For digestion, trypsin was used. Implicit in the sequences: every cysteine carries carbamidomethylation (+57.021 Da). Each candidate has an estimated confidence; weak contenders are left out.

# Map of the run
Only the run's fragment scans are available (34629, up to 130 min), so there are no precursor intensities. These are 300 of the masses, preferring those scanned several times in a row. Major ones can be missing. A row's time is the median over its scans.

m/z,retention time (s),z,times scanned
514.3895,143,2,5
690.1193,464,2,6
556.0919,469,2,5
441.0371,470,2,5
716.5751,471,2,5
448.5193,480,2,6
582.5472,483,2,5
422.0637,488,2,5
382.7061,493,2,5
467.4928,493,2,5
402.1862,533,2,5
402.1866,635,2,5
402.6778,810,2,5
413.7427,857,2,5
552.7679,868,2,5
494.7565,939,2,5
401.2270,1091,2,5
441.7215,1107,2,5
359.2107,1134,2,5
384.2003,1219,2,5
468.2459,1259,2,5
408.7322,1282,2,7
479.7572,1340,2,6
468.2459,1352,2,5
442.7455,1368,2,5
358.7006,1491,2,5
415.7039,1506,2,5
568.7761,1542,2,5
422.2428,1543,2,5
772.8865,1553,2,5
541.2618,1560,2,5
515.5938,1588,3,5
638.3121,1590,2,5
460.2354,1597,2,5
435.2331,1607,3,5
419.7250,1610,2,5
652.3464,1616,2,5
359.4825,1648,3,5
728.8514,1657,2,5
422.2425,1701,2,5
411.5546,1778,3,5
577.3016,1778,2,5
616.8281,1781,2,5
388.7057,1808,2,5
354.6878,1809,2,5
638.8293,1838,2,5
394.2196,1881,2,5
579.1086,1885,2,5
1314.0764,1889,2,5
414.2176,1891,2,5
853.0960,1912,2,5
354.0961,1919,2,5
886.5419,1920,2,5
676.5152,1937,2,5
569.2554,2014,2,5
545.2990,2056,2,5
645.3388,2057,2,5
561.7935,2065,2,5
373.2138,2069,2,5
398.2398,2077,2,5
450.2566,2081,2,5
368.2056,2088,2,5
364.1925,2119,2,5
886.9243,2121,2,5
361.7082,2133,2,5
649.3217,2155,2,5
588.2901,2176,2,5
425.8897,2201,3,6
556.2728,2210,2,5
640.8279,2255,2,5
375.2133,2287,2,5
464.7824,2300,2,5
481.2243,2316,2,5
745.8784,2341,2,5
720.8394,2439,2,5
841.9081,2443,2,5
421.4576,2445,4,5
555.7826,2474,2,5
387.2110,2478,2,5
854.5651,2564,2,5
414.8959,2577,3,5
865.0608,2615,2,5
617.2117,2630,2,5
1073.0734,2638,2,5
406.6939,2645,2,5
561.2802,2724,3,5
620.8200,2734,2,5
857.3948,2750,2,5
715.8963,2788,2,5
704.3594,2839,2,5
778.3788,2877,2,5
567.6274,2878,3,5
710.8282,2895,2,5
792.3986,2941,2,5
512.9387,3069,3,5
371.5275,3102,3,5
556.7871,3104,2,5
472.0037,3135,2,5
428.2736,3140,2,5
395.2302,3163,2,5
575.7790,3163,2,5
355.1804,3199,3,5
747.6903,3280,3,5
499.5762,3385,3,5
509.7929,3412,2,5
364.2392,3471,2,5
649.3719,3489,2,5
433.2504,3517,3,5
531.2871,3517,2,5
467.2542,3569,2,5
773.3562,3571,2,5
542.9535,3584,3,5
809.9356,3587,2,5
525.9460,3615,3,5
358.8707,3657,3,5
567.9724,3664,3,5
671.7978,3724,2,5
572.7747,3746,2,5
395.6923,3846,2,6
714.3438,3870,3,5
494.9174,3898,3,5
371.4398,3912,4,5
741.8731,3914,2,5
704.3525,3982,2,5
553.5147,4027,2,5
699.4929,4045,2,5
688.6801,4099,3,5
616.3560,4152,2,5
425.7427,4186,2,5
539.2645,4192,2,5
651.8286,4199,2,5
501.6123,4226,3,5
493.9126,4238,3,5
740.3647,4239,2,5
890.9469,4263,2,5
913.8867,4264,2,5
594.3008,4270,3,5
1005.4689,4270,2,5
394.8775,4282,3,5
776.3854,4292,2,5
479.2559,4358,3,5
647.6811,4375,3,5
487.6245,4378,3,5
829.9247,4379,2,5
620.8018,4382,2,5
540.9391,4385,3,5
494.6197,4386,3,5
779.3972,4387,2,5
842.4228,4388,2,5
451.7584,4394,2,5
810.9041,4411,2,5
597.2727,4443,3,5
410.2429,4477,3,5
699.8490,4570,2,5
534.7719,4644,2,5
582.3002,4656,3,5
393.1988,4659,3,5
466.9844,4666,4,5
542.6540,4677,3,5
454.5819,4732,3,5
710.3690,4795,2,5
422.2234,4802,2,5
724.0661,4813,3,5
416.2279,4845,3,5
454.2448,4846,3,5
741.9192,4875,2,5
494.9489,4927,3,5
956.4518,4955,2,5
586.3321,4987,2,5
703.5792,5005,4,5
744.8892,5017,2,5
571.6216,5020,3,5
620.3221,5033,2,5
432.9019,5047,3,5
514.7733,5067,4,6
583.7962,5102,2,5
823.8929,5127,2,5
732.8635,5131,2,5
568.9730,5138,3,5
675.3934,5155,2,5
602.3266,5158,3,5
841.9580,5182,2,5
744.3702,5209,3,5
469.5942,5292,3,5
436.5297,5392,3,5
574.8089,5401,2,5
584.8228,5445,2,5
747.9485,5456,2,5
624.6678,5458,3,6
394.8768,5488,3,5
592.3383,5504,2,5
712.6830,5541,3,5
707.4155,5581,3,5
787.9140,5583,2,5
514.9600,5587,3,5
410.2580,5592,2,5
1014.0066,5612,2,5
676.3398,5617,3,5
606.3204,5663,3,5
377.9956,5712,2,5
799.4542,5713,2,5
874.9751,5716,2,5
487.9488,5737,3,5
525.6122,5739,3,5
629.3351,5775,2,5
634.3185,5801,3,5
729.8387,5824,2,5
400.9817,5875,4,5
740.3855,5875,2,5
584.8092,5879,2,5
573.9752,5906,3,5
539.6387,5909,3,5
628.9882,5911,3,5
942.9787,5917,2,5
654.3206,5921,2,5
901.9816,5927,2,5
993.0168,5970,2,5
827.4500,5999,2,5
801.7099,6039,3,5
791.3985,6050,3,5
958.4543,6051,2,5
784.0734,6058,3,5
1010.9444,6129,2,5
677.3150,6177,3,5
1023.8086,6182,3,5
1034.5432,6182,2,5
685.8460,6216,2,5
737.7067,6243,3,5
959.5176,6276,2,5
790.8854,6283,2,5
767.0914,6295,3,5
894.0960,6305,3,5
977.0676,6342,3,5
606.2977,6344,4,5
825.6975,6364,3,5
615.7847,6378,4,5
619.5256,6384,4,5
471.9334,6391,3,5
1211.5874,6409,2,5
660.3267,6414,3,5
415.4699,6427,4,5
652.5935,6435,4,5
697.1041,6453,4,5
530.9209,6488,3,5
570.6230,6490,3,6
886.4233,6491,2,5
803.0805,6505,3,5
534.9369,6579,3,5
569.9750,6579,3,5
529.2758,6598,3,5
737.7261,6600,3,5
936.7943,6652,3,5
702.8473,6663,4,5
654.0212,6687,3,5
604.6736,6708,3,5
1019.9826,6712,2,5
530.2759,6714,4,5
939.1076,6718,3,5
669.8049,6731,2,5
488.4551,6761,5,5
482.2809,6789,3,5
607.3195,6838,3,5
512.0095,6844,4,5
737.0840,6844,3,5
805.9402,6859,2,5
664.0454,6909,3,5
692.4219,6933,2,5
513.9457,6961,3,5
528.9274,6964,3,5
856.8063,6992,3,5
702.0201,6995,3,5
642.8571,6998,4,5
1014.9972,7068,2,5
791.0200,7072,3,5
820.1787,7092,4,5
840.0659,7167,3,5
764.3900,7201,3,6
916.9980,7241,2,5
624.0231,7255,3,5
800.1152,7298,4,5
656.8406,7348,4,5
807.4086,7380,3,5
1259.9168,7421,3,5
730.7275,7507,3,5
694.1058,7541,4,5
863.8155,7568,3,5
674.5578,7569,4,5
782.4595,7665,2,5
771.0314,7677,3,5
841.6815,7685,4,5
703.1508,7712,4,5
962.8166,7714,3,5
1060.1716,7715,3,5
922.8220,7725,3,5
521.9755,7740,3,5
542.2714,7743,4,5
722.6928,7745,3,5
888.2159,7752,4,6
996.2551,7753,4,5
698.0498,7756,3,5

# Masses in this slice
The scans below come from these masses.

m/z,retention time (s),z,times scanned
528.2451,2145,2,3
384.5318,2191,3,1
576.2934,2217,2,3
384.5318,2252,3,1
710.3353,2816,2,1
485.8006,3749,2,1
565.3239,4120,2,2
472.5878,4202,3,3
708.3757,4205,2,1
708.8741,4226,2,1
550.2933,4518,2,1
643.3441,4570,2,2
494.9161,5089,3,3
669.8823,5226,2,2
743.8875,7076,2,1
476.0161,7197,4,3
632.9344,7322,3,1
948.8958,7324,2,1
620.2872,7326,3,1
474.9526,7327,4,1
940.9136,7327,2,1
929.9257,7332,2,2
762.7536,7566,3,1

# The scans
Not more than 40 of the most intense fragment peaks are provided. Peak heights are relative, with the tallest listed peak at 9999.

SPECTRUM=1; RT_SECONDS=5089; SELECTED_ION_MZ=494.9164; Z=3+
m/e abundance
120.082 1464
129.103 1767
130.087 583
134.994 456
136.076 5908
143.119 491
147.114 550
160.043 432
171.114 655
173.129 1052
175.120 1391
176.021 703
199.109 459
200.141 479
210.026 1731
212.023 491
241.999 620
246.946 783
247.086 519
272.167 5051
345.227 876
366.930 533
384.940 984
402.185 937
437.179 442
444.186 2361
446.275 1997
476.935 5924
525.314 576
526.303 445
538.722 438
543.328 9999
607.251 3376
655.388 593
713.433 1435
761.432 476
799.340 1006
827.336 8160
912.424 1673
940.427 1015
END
Peak assignments:
y1 175.120
y3 345.227
y4 446.275
y5 543.328
y5^2 272.167
y7 713.433
b4 444.186
b5 607.251
b7 827.336
b8 940.427
y5-H2O 525.314
y5-NH3 526.303
a7 799.340
a8 912.424
internal GL-CO 143.119
internal GL 171.114
internal PT 199.109
immonium Y 136.076
Top hit: RGDDYYGLPTAVR (prob. 99%)

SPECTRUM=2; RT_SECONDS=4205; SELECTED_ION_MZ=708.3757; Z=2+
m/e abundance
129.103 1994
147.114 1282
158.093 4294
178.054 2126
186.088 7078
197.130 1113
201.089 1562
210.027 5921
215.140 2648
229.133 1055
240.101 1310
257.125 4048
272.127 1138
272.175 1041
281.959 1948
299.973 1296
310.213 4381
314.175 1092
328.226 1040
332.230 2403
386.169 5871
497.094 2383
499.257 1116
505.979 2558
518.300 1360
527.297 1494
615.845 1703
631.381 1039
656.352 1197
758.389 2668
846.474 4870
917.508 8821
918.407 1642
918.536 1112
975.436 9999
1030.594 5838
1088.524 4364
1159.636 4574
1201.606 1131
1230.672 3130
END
Peak assignments:
y1 147.114
y3 332.230
y5 518.300
y6 631.381
y8 846.474
y9 917.508
y10 1030.594
y11 1159.636
y12 1230.672
y12^2 615.845
b2 186.088
b3 257.125
b4 386.169
b5 499.257
y1-H2O 129.103
b3-NH3 240.101
a2 158.093
a3 229.133
internal AE 201.089
internal AAE 272.127
internal AEI 314.175
Top hit: NAAEIASQLADGKK (prob. 99%)

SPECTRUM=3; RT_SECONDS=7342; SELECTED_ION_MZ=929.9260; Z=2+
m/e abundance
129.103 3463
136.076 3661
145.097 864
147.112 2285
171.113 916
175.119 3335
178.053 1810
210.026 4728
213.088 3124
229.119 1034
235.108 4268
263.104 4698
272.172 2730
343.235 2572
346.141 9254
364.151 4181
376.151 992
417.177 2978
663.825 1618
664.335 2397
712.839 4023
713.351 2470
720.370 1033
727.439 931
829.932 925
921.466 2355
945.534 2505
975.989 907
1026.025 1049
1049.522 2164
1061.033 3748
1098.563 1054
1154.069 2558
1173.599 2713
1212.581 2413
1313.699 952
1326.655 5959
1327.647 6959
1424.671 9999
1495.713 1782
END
Peak assignments:
y1 147.112
y6 720.370
y9 1049.522
y10 1212.581
y12 1424.671
y12^2 712.839
y13 1495.713
b2 263.104
b3 364.151
y1-H2O 129.103
b3-H2O 346.141
b4-H2O 417.177
a2 235.108
internal PD 213.088
internal PDY 376.151
immonium Y 136.076
Top hit: DFTAPDYSELEAEMLK (prob. 90%)

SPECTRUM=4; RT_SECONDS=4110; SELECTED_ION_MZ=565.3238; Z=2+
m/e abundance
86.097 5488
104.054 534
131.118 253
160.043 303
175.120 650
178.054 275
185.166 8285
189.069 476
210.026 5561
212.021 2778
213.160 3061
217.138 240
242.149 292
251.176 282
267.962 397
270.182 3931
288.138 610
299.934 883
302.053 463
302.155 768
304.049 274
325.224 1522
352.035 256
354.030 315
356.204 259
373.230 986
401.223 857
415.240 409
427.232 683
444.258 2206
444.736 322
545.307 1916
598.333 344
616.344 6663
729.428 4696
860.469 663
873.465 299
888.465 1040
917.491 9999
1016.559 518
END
Peak assignments:
y1 175.120
y4 444.258
y5 545.307
y6 616.344
y7 729.428
y8 860.469
y9 917.491
y10 1016.559
b2 213.160
b3 270.182
b4 401.223
y4-NH3 427.232
y6-H2O 598.333
a2 185.166
a4 373.230
internal GM 189.069
internal VGM 288.138
internal GMI 302.155
immonium L/I 86.097
immonium M 104.054
Top hit: LVGMIATPATR (prob. 99%)

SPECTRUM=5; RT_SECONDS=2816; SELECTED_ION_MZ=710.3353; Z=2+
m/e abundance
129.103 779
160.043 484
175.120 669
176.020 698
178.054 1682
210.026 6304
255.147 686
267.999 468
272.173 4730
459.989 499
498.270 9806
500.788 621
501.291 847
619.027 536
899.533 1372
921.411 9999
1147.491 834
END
Peak assignments:
y1 175.120
y2 272.173
y4 498.270
b9 921.411
y2-NH3 255.147
Top hit: SAGRFEGTDPEPR at M+1 (prob. 80%)

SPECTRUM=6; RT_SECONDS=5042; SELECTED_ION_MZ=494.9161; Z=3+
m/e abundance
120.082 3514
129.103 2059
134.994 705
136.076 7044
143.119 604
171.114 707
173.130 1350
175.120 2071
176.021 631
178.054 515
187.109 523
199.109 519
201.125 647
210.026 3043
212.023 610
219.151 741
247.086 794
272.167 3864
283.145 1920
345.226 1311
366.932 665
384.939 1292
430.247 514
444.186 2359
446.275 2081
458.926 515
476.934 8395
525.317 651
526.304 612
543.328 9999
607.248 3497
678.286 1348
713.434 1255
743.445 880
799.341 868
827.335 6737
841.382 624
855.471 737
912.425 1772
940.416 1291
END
Same precursor as scan 1. The peaks in common include that scan's b7, b8, y1, y3, y4, y5, y5^2 and y7.
Peak assignments:
y1 175.120
y3 345.226
y4 446.275
y5 543.328
y5^2 272.167
y7 713.434
b4 444.186
b5 607.248
b7 827.335
b8 940.416
y5-H2O 525.317
y5-NH3 526.304
a7 799.341
a8 912.425
internal GL-CO 143.119
internal GL 171.114
internal PT 199.109
immonium Y 136.076
Top hit: RGDDYYGLPTAVR (prob. 99%)

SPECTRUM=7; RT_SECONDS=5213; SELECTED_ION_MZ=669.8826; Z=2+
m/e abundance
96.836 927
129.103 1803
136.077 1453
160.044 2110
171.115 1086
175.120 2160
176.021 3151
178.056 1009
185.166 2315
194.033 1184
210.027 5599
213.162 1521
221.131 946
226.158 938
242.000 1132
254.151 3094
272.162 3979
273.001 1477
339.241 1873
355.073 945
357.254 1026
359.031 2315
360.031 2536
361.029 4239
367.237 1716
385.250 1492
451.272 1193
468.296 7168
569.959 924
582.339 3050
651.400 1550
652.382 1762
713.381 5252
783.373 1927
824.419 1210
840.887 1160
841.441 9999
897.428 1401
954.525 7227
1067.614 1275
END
Peak assignments:
y1 175.120
y4 468.296
y5 582.339
y6 713.381
y7 841.441
y8 954.525
y9 1067.614
b2 171.115
b3 272.162
b4 385.250
y4-NH3 451.272
y7-NH3 824.419
b3-H2O 254.151
b4-H2O 367.237
a4 357.254
Top hit: LGTLLQMNPPVR (prob. 70%); LGTLIQMNPPVR (prob. 30%)

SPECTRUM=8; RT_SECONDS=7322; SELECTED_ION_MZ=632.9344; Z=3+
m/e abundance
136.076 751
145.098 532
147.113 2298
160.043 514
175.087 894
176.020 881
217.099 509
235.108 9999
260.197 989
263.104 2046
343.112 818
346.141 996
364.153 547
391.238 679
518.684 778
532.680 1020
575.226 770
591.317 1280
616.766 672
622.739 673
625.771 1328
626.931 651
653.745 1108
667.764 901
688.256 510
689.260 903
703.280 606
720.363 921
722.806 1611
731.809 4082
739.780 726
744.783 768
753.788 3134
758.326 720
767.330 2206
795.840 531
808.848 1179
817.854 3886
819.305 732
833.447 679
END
Against scan 3, the neutral mass is about 37.94 Da heavier. The peaks in common include that scan's b2, b3, y1 and y6. Shifted by that mass, divided by the ion's charge: that scan's y12^2 to 731.809.
Peak assignments:
y1 147.113
y2 260.197
y3 391.238
y5 591.317
y6 720.363
y7 833.447
y12^2 731.809
y13^2 767.330
y14^2 817.854
b2 263.104
b3 364.153
y12-H2O^2 722.806
y13-H2O^2 758.326
y14-H2O^2 808.848
b3-H2O 346.141
a2 235.108
parent-H2O^3 626.931
immonium Y 136.076
Top hit: DFTAPDYSELEAEMLK plus a calcium ion in place of two protons (+37.947 Da), site not determined (prob. 90%)

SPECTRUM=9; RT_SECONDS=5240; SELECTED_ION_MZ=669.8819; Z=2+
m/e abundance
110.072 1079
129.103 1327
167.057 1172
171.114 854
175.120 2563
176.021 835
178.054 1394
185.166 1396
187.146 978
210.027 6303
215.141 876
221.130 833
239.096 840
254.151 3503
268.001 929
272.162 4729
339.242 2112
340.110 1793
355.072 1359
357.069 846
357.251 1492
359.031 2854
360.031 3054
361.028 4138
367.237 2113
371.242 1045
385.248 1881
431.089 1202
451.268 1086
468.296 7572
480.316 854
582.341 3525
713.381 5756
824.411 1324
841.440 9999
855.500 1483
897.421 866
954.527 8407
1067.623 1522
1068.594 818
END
Peak assignments:
y1 175.120
y3 371.242
y4 468.296
y5 582.341
y6 713.381
y7 841.440
y8 954.527
b2 171.114
b3 272.162
b4 385.248
y4-NH3 451.268
y7-NH3 824.411
b3-H2O 254.151
b4-H2O 367.237
b5-H2O 480.316
a4 357.251
internal TL-CO 187.146
internal TL 215.141
Top hit: LGTLLQMNPPVR (prob. 70%); LGTLIQMNPPVR (prob. 30%)

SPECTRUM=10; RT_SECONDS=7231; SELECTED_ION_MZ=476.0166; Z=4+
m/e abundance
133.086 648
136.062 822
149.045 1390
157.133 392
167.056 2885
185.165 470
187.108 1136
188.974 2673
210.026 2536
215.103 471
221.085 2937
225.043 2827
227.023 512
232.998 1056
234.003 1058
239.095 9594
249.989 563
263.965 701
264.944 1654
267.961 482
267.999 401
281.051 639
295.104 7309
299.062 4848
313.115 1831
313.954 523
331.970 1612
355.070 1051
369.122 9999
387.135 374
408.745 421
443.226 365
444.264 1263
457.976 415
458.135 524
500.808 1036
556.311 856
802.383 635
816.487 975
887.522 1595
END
Peak assignments:
y7 816.487
y7^2 408.745
y8 887.522
y8^2 444.264
y9^2 500.808
b6 556.311
b8 802.383
Top hit: LKDGAAMDVIAGELKLEK (prob. 90%)

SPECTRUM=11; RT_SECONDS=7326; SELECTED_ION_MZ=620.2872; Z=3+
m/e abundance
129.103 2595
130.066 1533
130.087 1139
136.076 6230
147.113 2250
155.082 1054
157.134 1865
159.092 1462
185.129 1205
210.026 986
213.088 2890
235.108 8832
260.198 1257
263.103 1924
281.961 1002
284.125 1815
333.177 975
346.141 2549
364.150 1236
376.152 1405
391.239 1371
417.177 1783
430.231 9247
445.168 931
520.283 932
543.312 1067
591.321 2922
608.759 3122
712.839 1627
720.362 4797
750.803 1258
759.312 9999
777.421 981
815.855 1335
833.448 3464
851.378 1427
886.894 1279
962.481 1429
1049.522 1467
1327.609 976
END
The same neutral mass as scan 3, in a different charge state and at about the same time. The peaks in common include that scan's b2, b3, y1, y6, y9 and y12^2.
Peak assignments:
y1 147.113
y2 260.198
y3 391.239
y4 520.283
y5 591.321
y6 720.362
y7 833.448
y8 962.481
y9 1049.522
y11 1327.609
y12^2 712.839
b2 263.103
b3 364.150
y1-H2O 129.103
y1-NH3 130.087
b3-H2O 346.141
b4-H2O 417.177
a2 235.108
internal PD 213.088
internal APD 284.125
internal PDY 376.152
immonium Y 136.076
Top hit: DFTAPDYSELEAEMLK (prob. 99%)

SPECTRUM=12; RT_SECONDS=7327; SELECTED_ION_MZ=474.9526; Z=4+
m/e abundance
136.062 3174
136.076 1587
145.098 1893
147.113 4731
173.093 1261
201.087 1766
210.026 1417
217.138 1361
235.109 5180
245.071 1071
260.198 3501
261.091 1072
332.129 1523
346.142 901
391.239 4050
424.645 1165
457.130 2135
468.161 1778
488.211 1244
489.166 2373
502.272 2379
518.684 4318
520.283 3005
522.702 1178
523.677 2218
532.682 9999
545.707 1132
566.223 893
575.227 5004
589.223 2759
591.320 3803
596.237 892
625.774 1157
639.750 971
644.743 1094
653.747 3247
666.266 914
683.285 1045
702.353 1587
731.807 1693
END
Peak assignments:
y1 147.113
y2 260.198
y3 391.239
y4 520.283
y5 591.320
y11^2 683.285
y12^2 731.807
y4-H2O 502.272
y6-H2O 702.353
b3-H2O 346.142
a2 235.109
internal AEM 332.129
immonium Y 136.076
Top hit: DFTAPDYSELEAEMLK with a calcium ion in place of two protons (+37.947 Da); the site is not settled (prob. 40%)

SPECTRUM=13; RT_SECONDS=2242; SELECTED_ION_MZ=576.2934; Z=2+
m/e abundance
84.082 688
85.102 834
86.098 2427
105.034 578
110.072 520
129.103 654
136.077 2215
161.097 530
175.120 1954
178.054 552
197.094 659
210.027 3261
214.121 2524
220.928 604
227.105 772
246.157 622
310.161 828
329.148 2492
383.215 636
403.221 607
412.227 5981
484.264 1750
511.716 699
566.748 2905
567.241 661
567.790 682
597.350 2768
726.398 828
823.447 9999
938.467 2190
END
Peak assignments:
y1 175.120
y2 246.157
y3 383.215
y4 484.264
y5 597.350
y6 726.398
y7 823.447
y7^2 412.227
y8 938.467
b2 214.121
b3 329.148
y7-H2O^2 403.221
b2-NH3 197.094
parent-NH3^2 567.790
internal PE 227.105
immonium L/I 86.098
immonium H 110.072
Top hit: VNDPELTHAR (prob. 99%)

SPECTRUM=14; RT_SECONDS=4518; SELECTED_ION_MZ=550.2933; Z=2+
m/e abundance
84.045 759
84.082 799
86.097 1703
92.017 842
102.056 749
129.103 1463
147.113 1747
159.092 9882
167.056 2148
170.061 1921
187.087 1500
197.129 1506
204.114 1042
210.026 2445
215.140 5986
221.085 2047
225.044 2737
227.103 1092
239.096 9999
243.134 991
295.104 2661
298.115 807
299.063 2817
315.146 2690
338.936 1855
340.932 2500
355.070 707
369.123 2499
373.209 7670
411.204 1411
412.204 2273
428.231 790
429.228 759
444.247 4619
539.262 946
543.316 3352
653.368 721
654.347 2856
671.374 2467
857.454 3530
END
Peak assignments:
y1 147.113
y3 373.209
y4 444.247
y5 543.316
y6 671.374
y7 857.454
y7^2 429.228
b2 243.134
y1-H2O 129.103
y6-H2O 653.368
y6-NH3 654.347
b3-H2O 411.204
b4-H2O 539.262
a1 102.056
a2 215.140
internal PE 227.103
internal WQ 315.146
internal LWQ 428.231
immonium E-H2O 84.045
immonium K-NH3 84.082
immonium L/I 86.097
immonium W 159.092
Top hit: ELWQVAPEK (prob. 99%)

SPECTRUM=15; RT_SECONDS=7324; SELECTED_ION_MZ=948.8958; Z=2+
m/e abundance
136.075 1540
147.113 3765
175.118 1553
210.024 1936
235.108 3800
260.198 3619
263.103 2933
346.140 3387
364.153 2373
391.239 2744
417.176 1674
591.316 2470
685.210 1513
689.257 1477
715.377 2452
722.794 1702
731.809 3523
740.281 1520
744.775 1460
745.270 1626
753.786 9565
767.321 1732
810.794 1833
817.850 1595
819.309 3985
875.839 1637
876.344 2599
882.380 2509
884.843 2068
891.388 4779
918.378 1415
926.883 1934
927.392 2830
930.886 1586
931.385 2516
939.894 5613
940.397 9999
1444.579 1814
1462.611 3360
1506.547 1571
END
The same neutral mass as scan 8, in a different charge state and at about the same time. The peaks in common include scan 8's b3, y1, y2, y3, y5, y12^2, y13^2 and y14^2.
Peak assignments:
y1 147.113
y2 260.198
y3 391.239
y5 591.316
y12 1462.611
y12^2 731.809
y13^2 767.321
y14^2 817.850
y15^2 891.388
b2 263.103
b3 364.153
b6 685.210
b13 1506.547
y12-H2O 1444.579
y12-H2O^2 722.794
y15-H2O^2 882.380
b3-H2O 346.140
b4-H2O 417.176
a2 235.108
parent-H2O^2 939.894
parent-NH3^2 940.397
immonium Y 136.075
Top hit: DFTAPDYSELEAEMLK with a calcium ion in place of two protons (+37.947 Da); the site is not settled (prob. 90%)

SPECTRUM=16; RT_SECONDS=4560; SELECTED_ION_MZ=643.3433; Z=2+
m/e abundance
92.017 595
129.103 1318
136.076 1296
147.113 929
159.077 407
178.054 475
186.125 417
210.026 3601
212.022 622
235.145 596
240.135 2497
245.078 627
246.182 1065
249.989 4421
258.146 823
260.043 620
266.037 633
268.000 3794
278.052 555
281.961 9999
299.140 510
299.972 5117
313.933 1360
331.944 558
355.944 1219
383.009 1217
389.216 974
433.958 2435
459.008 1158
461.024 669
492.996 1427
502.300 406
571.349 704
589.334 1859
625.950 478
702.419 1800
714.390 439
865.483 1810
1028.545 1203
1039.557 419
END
Peak assignments:
y1 147.113
y3 389.216
y4 502.300
y5 589.334
y6 702.419
y7 865.483
y8 1028.545
b2 159.077
b3 258.146
y1-H2O 129.103
b3-H2O 240.135
immonium Y 136.076
Top hit: GTVYYISLNQK (prob. 99%)

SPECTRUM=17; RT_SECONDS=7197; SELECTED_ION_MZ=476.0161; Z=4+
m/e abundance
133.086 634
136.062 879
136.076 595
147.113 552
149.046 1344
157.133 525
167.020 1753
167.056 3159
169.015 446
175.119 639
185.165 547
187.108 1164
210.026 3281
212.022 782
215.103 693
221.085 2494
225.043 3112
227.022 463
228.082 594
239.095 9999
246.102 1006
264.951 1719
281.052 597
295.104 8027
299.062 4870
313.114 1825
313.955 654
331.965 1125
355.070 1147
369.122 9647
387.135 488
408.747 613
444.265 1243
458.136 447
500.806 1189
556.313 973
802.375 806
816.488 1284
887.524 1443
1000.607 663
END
The same precursor as scan 10. The peaks in common include scan 10's b6, b8, y7, y7^2, y8, y8^2 and y9^2.
Peak assignments:
y1 147.113
y7 816.488
y7^2 408.747
y8 887.524
y8^2 444.265
y9 1000.607
y9^2 500.806
b6 556.313
b8 802.375
Top hit: LKDGAAMDVIAGELKLEK (prob. 90%)

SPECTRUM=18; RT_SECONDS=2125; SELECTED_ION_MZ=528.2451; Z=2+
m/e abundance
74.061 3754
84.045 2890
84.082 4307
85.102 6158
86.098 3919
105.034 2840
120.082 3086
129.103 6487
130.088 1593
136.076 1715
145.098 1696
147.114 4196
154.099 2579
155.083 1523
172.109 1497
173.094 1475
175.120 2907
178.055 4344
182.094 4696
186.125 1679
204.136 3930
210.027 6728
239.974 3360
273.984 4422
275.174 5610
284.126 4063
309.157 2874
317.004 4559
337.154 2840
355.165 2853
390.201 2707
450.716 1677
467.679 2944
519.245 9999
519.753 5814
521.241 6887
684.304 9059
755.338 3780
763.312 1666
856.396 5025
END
Peak assignments:
y1 147.114
y2 204.136
y3 275.174
y4 390.201
y5 521.241
y6 684.304
y7 755.338
y8 856.396
y1-H2O 129.103
y1-NH3 130.088
y2-H2O 186.125
b2-H2O 182.094
b3-NH3 284.126
b4-NH3 355.165
b7-H2O 763.312
a2 172.109
parent-H2O^2 519.245
internal AT-CO 145.098
internal AT-H2O 155.083
internal AT 173.094
immonium T 74.061
immonium Q-NH3 84.045
immonium K-NH3 84.082
immonium Y 136.076
Top hit: QATAYMDAGK (prob. 99%)

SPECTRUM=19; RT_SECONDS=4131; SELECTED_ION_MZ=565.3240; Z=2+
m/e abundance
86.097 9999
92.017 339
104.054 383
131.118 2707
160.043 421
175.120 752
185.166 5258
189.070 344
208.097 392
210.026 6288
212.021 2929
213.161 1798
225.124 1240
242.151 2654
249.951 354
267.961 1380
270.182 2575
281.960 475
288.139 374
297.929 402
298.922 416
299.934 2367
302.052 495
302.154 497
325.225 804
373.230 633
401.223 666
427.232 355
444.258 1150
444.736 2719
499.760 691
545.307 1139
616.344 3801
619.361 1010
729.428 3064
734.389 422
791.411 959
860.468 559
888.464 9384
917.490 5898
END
Same precursor as scan 4 and at about the same time. The peaks in common include scan 4's b4, y1, y4, y5, y6, y7, y8 and y9.
Peak assignments:
y1 175.120
y4 444.258
y5 545.307
y6 616.344
y7 729.428
y8 860.468
y9 917.490
b2 213.161
b3 270.182
b4 401.223
y4-NH3 427.232
a2 185.166
a4 373.230
internal GM 189.070
internal VGM 288.139
internal GMI 302.154
immonium L/I 86.097
immonium M 104.054
Top hit: LVGMIATPATR (prob. 99%)
Likely co-fragmented peptide: IQPGDTVLMR [z=2] - b2 242.151, y5 619.361, y6 734.389, y7 791.411, y8 888.464

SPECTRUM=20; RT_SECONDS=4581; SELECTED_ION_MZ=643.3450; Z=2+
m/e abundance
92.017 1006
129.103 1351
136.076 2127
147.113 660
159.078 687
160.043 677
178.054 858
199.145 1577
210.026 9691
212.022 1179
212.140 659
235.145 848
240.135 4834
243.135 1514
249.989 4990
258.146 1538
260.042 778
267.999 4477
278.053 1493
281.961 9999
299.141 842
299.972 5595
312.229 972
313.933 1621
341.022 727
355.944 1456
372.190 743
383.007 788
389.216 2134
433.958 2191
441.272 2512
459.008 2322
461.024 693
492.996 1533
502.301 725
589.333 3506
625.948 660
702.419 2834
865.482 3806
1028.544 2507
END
Same precursor as scan 16 and at about the same time. Shared peaks include that scan's b3, y1, y3, y4, y5, y6, y7 and y8.
Peak assignments:
y1 147.113
y3 389.216
y4 502.301
y5 589.333
y6 702.419
y7 865.482
y8 1028.544
b2 159.078
b3 258.146
y1-H2O 129.103
y3-NH3 372.190
b3-H2O 240.135
immonium Y 136.076
Top hit: GTVYYISLNQK (prob. 99%)

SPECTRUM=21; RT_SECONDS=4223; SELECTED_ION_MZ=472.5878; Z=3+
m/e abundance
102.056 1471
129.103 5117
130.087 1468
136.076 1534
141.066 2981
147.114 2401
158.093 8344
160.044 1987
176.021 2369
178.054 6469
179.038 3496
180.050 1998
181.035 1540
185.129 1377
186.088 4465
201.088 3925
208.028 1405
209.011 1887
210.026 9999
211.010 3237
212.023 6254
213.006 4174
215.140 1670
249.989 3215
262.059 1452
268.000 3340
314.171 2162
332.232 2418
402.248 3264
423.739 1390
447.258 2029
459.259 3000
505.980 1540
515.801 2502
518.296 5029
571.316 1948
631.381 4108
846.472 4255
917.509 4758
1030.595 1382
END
The same neutral mass as scan 2, in a different charge state and at about the same time. Shared peaks include that scan's b2, y1, y3, y5, y6, y8, y9 and y10.
Peak assignments:
y1 147.114
y3 332.232
y4 447.258
y5 518.296
y6 631.381
y8 846.472
y8^2 423.739
y9 917.509
y9^2 459.259
y10 1030.595
y10^2 515.801
b2 186.088
y1-H2O 129.103
y1-NH3 130.087
y11-H2O^2 571.316
a2 158.093
internal AEI 314.171
immonium E 102.056
Top hit: NAAEIASQLADGKK (prob. 99%)

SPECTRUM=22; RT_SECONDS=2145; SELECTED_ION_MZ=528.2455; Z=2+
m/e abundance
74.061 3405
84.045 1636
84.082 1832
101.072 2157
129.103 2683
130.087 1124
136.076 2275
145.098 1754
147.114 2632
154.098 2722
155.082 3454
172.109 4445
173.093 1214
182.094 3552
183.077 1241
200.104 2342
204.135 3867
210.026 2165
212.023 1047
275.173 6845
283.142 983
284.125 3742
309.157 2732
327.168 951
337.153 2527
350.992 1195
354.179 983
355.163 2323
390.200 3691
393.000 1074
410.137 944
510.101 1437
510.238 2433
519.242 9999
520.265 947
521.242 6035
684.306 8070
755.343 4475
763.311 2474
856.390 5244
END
The same precursor as scan 18 and at about the same time. Shared peaks include scan 18's y1, y2, y3, y4, y5, y6, y7 and y8.
Peak assignments:
y1 147.114
y2 204.135
y3 275.173
y4 390.200
y5 521.242
y6 684.306
y7 755.343
y8 856.390
b2 200.104
y1-H2O 129.103
y1-NH3 130.087
b2-H2O 182.094
b2-NH3 183.077
b3-H2O 283.142
b3-NH3 284.125
b4-H2O 354.179
b4-NH3 355.163
b7-H2O 763.311
a1 101.072
a2 172.109
parent-H2O^2 519.242
internal AT-CO 145.098
internal AT-H2O 155.082
internal AT 173.093
internal YMD 410.137
immonium T 74.061
immonium Q-NH3 84.045
immonium K-NH3 84.082
immonium Y 136.076
Top hit: QATAYMDAGK (prob. 99%)

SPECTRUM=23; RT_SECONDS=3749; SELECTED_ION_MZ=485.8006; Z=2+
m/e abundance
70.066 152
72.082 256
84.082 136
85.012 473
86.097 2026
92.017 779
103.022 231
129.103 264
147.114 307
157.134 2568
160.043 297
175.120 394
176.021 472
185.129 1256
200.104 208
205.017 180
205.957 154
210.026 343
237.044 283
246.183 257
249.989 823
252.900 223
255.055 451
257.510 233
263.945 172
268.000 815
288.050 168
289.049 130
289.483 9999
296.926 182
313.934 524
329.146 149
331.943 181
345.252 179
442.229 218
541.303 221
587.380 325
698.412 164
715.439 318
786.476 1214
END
Peak assignments:
y1 147.114
y2 246.183
y3 345.252
y5 587.380
y6 715.439
y7 786.476
b2 185.129
y1-H2O 129.103
y6-NH3 698.412
a2 157.134
internal AQE 329.146
internal LAQE 442.229
immonium V 72.082
immonium K-NH3 84.082
immonium L/I 86.097
Top hit: ALAQELVVK (prob. 99%)

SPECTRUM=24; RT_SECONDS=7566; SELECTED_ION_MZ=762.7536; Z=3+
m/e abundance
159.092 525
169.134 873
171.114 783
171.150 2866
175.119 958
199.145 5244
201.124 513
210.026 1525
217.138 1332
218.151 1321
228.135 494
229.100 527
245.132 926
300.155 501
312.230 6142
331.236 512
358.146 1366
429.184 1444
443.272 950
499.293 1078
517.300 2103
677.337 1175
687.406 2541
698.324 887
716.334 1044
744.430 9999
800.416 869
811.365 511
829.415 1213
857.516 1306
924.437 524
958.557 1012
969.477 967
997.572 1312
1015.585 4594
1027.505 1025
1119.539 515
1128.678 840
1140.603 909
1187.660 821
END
Peak assignments:
y2 218.151
y3 331.236
y5 517.300
y7 687.406
y8 744.430
y9 857.516
y10 958.557
y11 1015.585
y12 1128.678
b2 199.145
b3 312.230
b4 443.272
b7 800.416
y2-NH3 201.124
y5-H2O 499.293
y11-H2O 997.572
b10-H2O 1027.505
a2 171.150
internal IG 171.114
internal LM-CO 217.138
internal LGG 228.135
internal MP 229.100
internal LM 245.132
internal IGE 300.155
internal PME 358.146
internal PMEA 429.184
Top hit: VVLMPMEASSLIGTLGGIGEIAK (prob. 99%)

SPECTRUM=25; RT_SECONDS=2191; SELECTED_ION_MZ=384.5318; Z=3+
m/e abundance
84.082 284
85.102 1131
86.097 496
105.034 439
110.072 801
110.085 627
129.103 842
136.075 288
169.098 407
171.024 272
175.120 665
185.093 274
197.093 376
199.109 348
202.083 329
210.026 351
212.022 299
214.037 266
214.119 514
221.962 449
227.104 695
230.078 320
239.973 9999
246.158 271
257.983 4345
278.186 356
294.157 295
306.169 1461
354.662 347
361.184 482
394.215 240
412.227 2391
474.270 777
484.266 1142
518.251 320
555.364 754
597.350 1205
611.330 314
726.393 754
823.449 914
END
Same neutral mass as scan 13, in a different charge state. Recurring here: that scan's b2, y1, y2, y4, y5, y6, y7 and y7^2.
Peak assignments:
y1 175.120
y2 246.158
y4 484.266
y5 597.350
y6 726.393
y7 823.449
y7^2 412.227
b2 214.119
y9-NH3^2 518.251
b2-NH3 197.093
immonium L/I 86.097
immonium H 110.072
Top hit: VNDPELTHAR (prob. 99%)

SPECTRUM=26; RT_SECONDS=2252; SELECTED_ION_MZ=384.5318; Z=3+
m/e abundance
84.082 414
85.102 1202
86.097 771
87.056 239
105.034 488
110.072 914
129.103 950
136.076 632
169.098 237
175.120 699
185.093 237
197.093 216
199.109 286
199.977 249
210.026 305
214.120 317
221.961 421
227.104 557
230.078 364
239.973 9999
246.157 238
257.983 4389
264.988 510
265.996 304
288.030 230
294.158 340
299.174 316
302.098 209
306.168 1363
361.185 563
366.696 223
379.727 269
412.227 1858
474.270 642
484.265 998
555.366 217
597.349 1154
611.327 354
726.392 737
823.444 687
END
Same precursor as scan 25. Recurring here: that scan's b2, y1, y2, y4, y5, y6, y7 and y7^2.
Peak assignments:
y1 175.120
y2 246.157
y4 484.265
y5 597.349
y6 726.392
y7 823.444
y7^2 412.227
b2 214.120
b2-NH3 197.093
immonium L/I 86.097
immonium N 87.056
immonium H 110.072
Top hit: VNDPELTHAR (prob. 99%)

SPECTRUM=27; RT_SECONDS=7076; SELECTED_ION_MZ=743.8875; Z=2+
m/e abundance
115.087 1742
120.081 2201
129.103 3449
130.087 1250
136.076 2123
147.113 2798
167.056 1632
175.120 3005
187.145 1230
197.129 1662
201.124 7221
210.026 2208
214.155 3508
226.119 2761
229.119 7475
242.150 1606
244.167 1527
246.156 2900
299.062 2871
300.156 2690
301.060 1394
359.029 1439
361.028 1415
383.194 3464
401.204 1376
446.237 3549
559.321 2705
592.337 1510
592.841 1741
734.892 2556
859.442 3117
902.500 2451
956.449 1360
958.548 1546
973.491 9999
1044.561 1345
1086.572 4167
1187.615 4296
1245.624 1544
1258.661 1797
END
Peak assignments:
y1 175.120
y2 246.156
y4 446.237
y5 559.321
y7 859.442
y8 973.491
y9 1086.572
y10 1187.615
y11 1258.661
b2 229.119
b3 300.156
b4 401.204
b4-H2O 383.194
a2 201.124
Top hit: DLATLNNWIAEAR (prob. 99%)

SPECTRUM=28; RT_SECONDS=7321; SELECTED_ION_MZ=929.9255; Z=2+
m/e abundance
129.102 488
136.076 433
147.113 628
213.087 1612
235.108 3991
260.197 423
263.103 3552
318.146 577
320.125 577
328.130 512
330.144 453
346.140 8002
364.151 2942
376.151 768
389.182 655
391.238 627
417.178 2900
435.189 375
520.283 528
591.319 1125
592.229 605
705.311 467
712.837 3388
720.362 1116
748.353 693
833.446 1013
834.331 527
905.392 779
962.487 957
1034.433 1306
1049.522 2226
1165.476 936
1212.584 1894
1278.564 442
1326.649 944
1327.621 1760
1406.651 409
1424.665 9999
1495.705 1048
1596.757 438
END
The same precursor as scan 3 and at about the same time. The peaks in common include that scan's b3, y1, y6, y9, y10, y12, y12^2 and y13.
Peak assignments:
y1 147.113
y2 260.197
y3 391.238
y4 520.283
y5 591.319
y6 720.362
y7 833.446
y8 962.487
y9 1049.522
y10 1212.584
y11 1327.621
y12 1424.665
y12^2 712.837
y13 1495.705
y13^2 748.353
y14 1596.757
b2 263.103
b3 364.151
b4 435.189
y1-H2O 129.102
y12-H2O 1406.651
b3-H2O 346.140
b4-H2O 417.178
a2 235.108
internal PD 213.087
internal PDY 376.151
internal PDYSE 592.229
internal PDYSEL 705.311
immonium Y 136.076
Top hit: DFTAPDYSELEAEMLK (prob. 99%)

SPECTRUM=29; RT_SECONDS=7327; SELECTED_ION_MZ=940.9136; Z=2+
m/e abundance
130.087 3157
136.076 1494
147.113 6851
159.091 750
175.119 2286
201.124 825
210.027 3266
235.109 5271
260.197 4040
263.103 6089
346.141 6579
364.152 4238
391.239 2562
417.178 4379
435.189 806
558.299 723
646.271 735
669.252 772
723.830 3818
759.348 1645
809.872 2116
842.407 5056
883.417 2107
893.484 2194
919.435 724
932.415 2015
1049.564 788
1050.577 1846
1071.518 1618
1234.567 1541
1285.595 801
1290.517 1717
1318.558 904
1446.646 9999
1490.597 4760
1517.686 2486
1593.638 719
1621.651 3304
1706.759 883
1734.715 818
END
Against scan 11, this peptide measures about 21.97 Da heavier. The peaks in common include scan 11's b2, b3, y1, y2 and y3. Shifted by that mass, divided by the ion's charge: scan 11's y12^2 to 723.830.
Peak assignments:
y1 147.113
y2 260.197
y3 391.239
y10 1234.567
y12 1446.646
y12^2 723.830
y13 1517.686
y13^2 759.348
y14^2 809.872
b2 263.103
b3 364.152
b4 435.189
b11 1290.517
b13 1490.597
b14 1621.651
b15 1734.715
y1-NH3 130.087
b3-H2O 346.141
b4-H2O 417.178
a2 235.109
a14 1593.638
parent-NH3^2 932.415
immonium Y 136.076
Top hit: DFTAPDYSELEAEMLK + a sodium ion in place of a proton (+21.982 Da) (site open) (prob. 90%)

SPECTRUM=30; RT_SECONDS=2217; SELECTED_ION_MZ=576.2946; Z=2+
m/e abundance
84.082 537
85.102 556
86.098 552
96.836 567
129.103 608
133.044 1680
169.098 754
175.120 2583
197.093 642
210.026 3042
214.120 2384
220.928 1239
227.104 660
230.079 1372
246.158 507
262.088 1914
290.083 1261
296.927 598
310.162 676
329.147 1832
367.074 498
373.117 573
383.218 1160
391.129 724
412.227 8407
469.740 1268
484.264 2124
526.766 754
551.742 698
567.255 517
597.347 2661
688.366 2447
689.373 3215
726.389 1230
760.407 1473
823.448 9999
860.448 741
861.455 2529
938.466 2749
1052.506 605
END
The same neutral mass as scan 25, in a different charge state and at about the same time. Recurring here: scan 25's b2, y1, y2, y4, y5, y6, y7 and y7^2.
Peak assignments:
y1 175.120
y2 246.158
y3 383.218
y4 484.264
y5 597.347
y6 726.389
y7 823.448
y7^2 412.227
y8 938.466
y8^2 469.740
y9 1052.506
y9^2 526.766
b2 214.120
b3 329.147
b2-NH3 197.093
internal PE 227.104
internal ND 230.079
immonium L/I 86.098
Top hit: VNDPELTHAR (prob. 99%)

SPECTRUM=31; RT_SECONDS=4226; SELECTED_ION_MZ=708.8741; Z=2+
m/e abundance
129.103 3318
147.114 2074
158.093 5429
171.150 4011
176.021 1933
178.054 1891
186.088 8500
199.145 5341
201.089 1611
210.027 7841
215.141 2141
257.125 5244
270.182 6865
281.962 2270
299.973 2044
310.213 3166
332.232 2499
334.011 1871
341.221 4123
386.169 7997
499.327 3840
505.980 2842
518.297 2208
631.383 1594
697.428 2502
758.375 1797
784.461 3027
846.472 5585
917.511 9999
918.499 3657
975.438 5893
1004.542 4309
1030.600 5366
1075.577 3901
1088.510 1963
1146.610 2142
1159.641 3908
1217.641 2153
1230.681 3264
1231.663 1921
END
Peak assignments:
y1 147.114
y3 332.232
y5 518.297
y6 631.383
y8 846.472
y9 917.511
y10 1030.600
y11 1159.641
y12 1230.681
b2 186.088
b3 257.125
b4 386.169
y1-H2O 129.103
a2 158.093
internal AE 201.089
Top hit: NAAEIASQLADGKK at M+1 (prob. 90%)

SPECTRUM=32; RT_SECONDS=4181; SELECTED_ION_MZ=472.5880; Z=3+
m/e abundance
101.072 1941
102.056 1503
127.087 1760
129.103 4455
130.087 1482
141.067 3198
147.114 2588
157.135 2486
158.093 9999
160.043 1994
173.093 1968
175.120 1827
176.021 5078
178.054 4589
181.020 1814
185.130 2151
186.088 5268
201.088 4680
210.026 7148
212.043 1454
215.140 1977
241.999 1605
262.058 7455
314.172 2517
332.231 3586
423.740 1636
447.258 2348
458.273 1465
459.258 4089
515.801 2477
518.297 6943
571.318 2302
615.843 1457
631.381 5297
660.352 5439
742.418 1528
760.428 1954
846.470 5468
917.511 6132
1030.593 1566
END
Same precursor as scan 21. Recurring here: that scan's y5, y6, y8, y8^2, y9, y9^2, y10 and y10^2.
Peak assignments:
y1 147.114
y3 332.231
y4 447.258
y5 518.297
y6 631.381
y8 846.470
y8^2 423.740
y9 917.511
y9^2 459.258
y10 1030.593
y10^2 515.801
y12^2 615.843
b2 186.088
y1-H2O 129.103
y1-NH3 130.087
y7-NH3 742.418
y11-H2O^2 571.318
a2 158.093
internal IA-CO 157.135
internal AE-CO 173.093
internal IA 185.130
internal AE 201.088
internal AEI 314.172
immonium Q 101.072
immonium E 102.056
Top hit: NAAEIASQLADGKK (prob. 99%)

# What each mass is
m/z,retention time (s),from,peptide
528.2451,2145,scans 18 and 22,QATAYMDAGK
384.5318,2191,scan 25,VNDPELTHAR
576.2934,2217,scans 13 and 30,VNDPELTHAR
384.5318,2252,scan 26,VNDPELTHAR
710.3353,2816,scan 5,SAGRFEGTDPEPR at M+1 (uncertain)
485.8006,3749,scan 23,ALAQELVVK
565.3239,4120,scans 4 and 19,LVGMIATPATR
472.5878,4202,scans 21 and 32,NAAEIASQLADGKK
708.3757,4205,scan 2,NAAEIASQLADGKK
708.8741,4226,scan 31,NAAEIASQLADGKK at M+1
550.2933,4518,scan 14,ELWQVAPEK
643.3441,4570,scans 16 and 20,GTVYYISLNQK
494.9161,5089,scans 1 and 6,RGDDYYGLPTAVR
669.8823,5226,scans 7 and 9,LGTLLQMNPPVR (I or L uncertain)
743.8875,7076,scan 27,DLATLNNWIAEAR
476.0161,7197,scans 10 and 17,LKDGAAMDVIAGELKLEK
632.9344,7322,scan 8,"DFTAPDYSELEAEMLK, carrying a calcium ion in place of two protons (+37.947 Da) at an undetermined site"
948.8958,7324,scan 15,"DFTAPDYSELEAEMLK, carrying a calcium ion in place of two protons (+37.947 Da) at an undetermined site"
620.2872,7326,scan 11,DFTAPDYSELEAEMLK
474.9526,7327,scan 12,DFTAPDYSELEAEMLK with a calcium ion in place of two protons (+37.947 Da); the site is not settled (only a guess)
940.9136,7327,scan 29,DFTAPDYSELEAEMLK + a sodium ion in place of a proton (+21.982 Da) (site open)
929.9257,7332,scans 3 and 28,DFTAPDYSELEAEMLK
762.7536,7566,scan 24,VVLMPMEASSLIGTLGGIGEIAK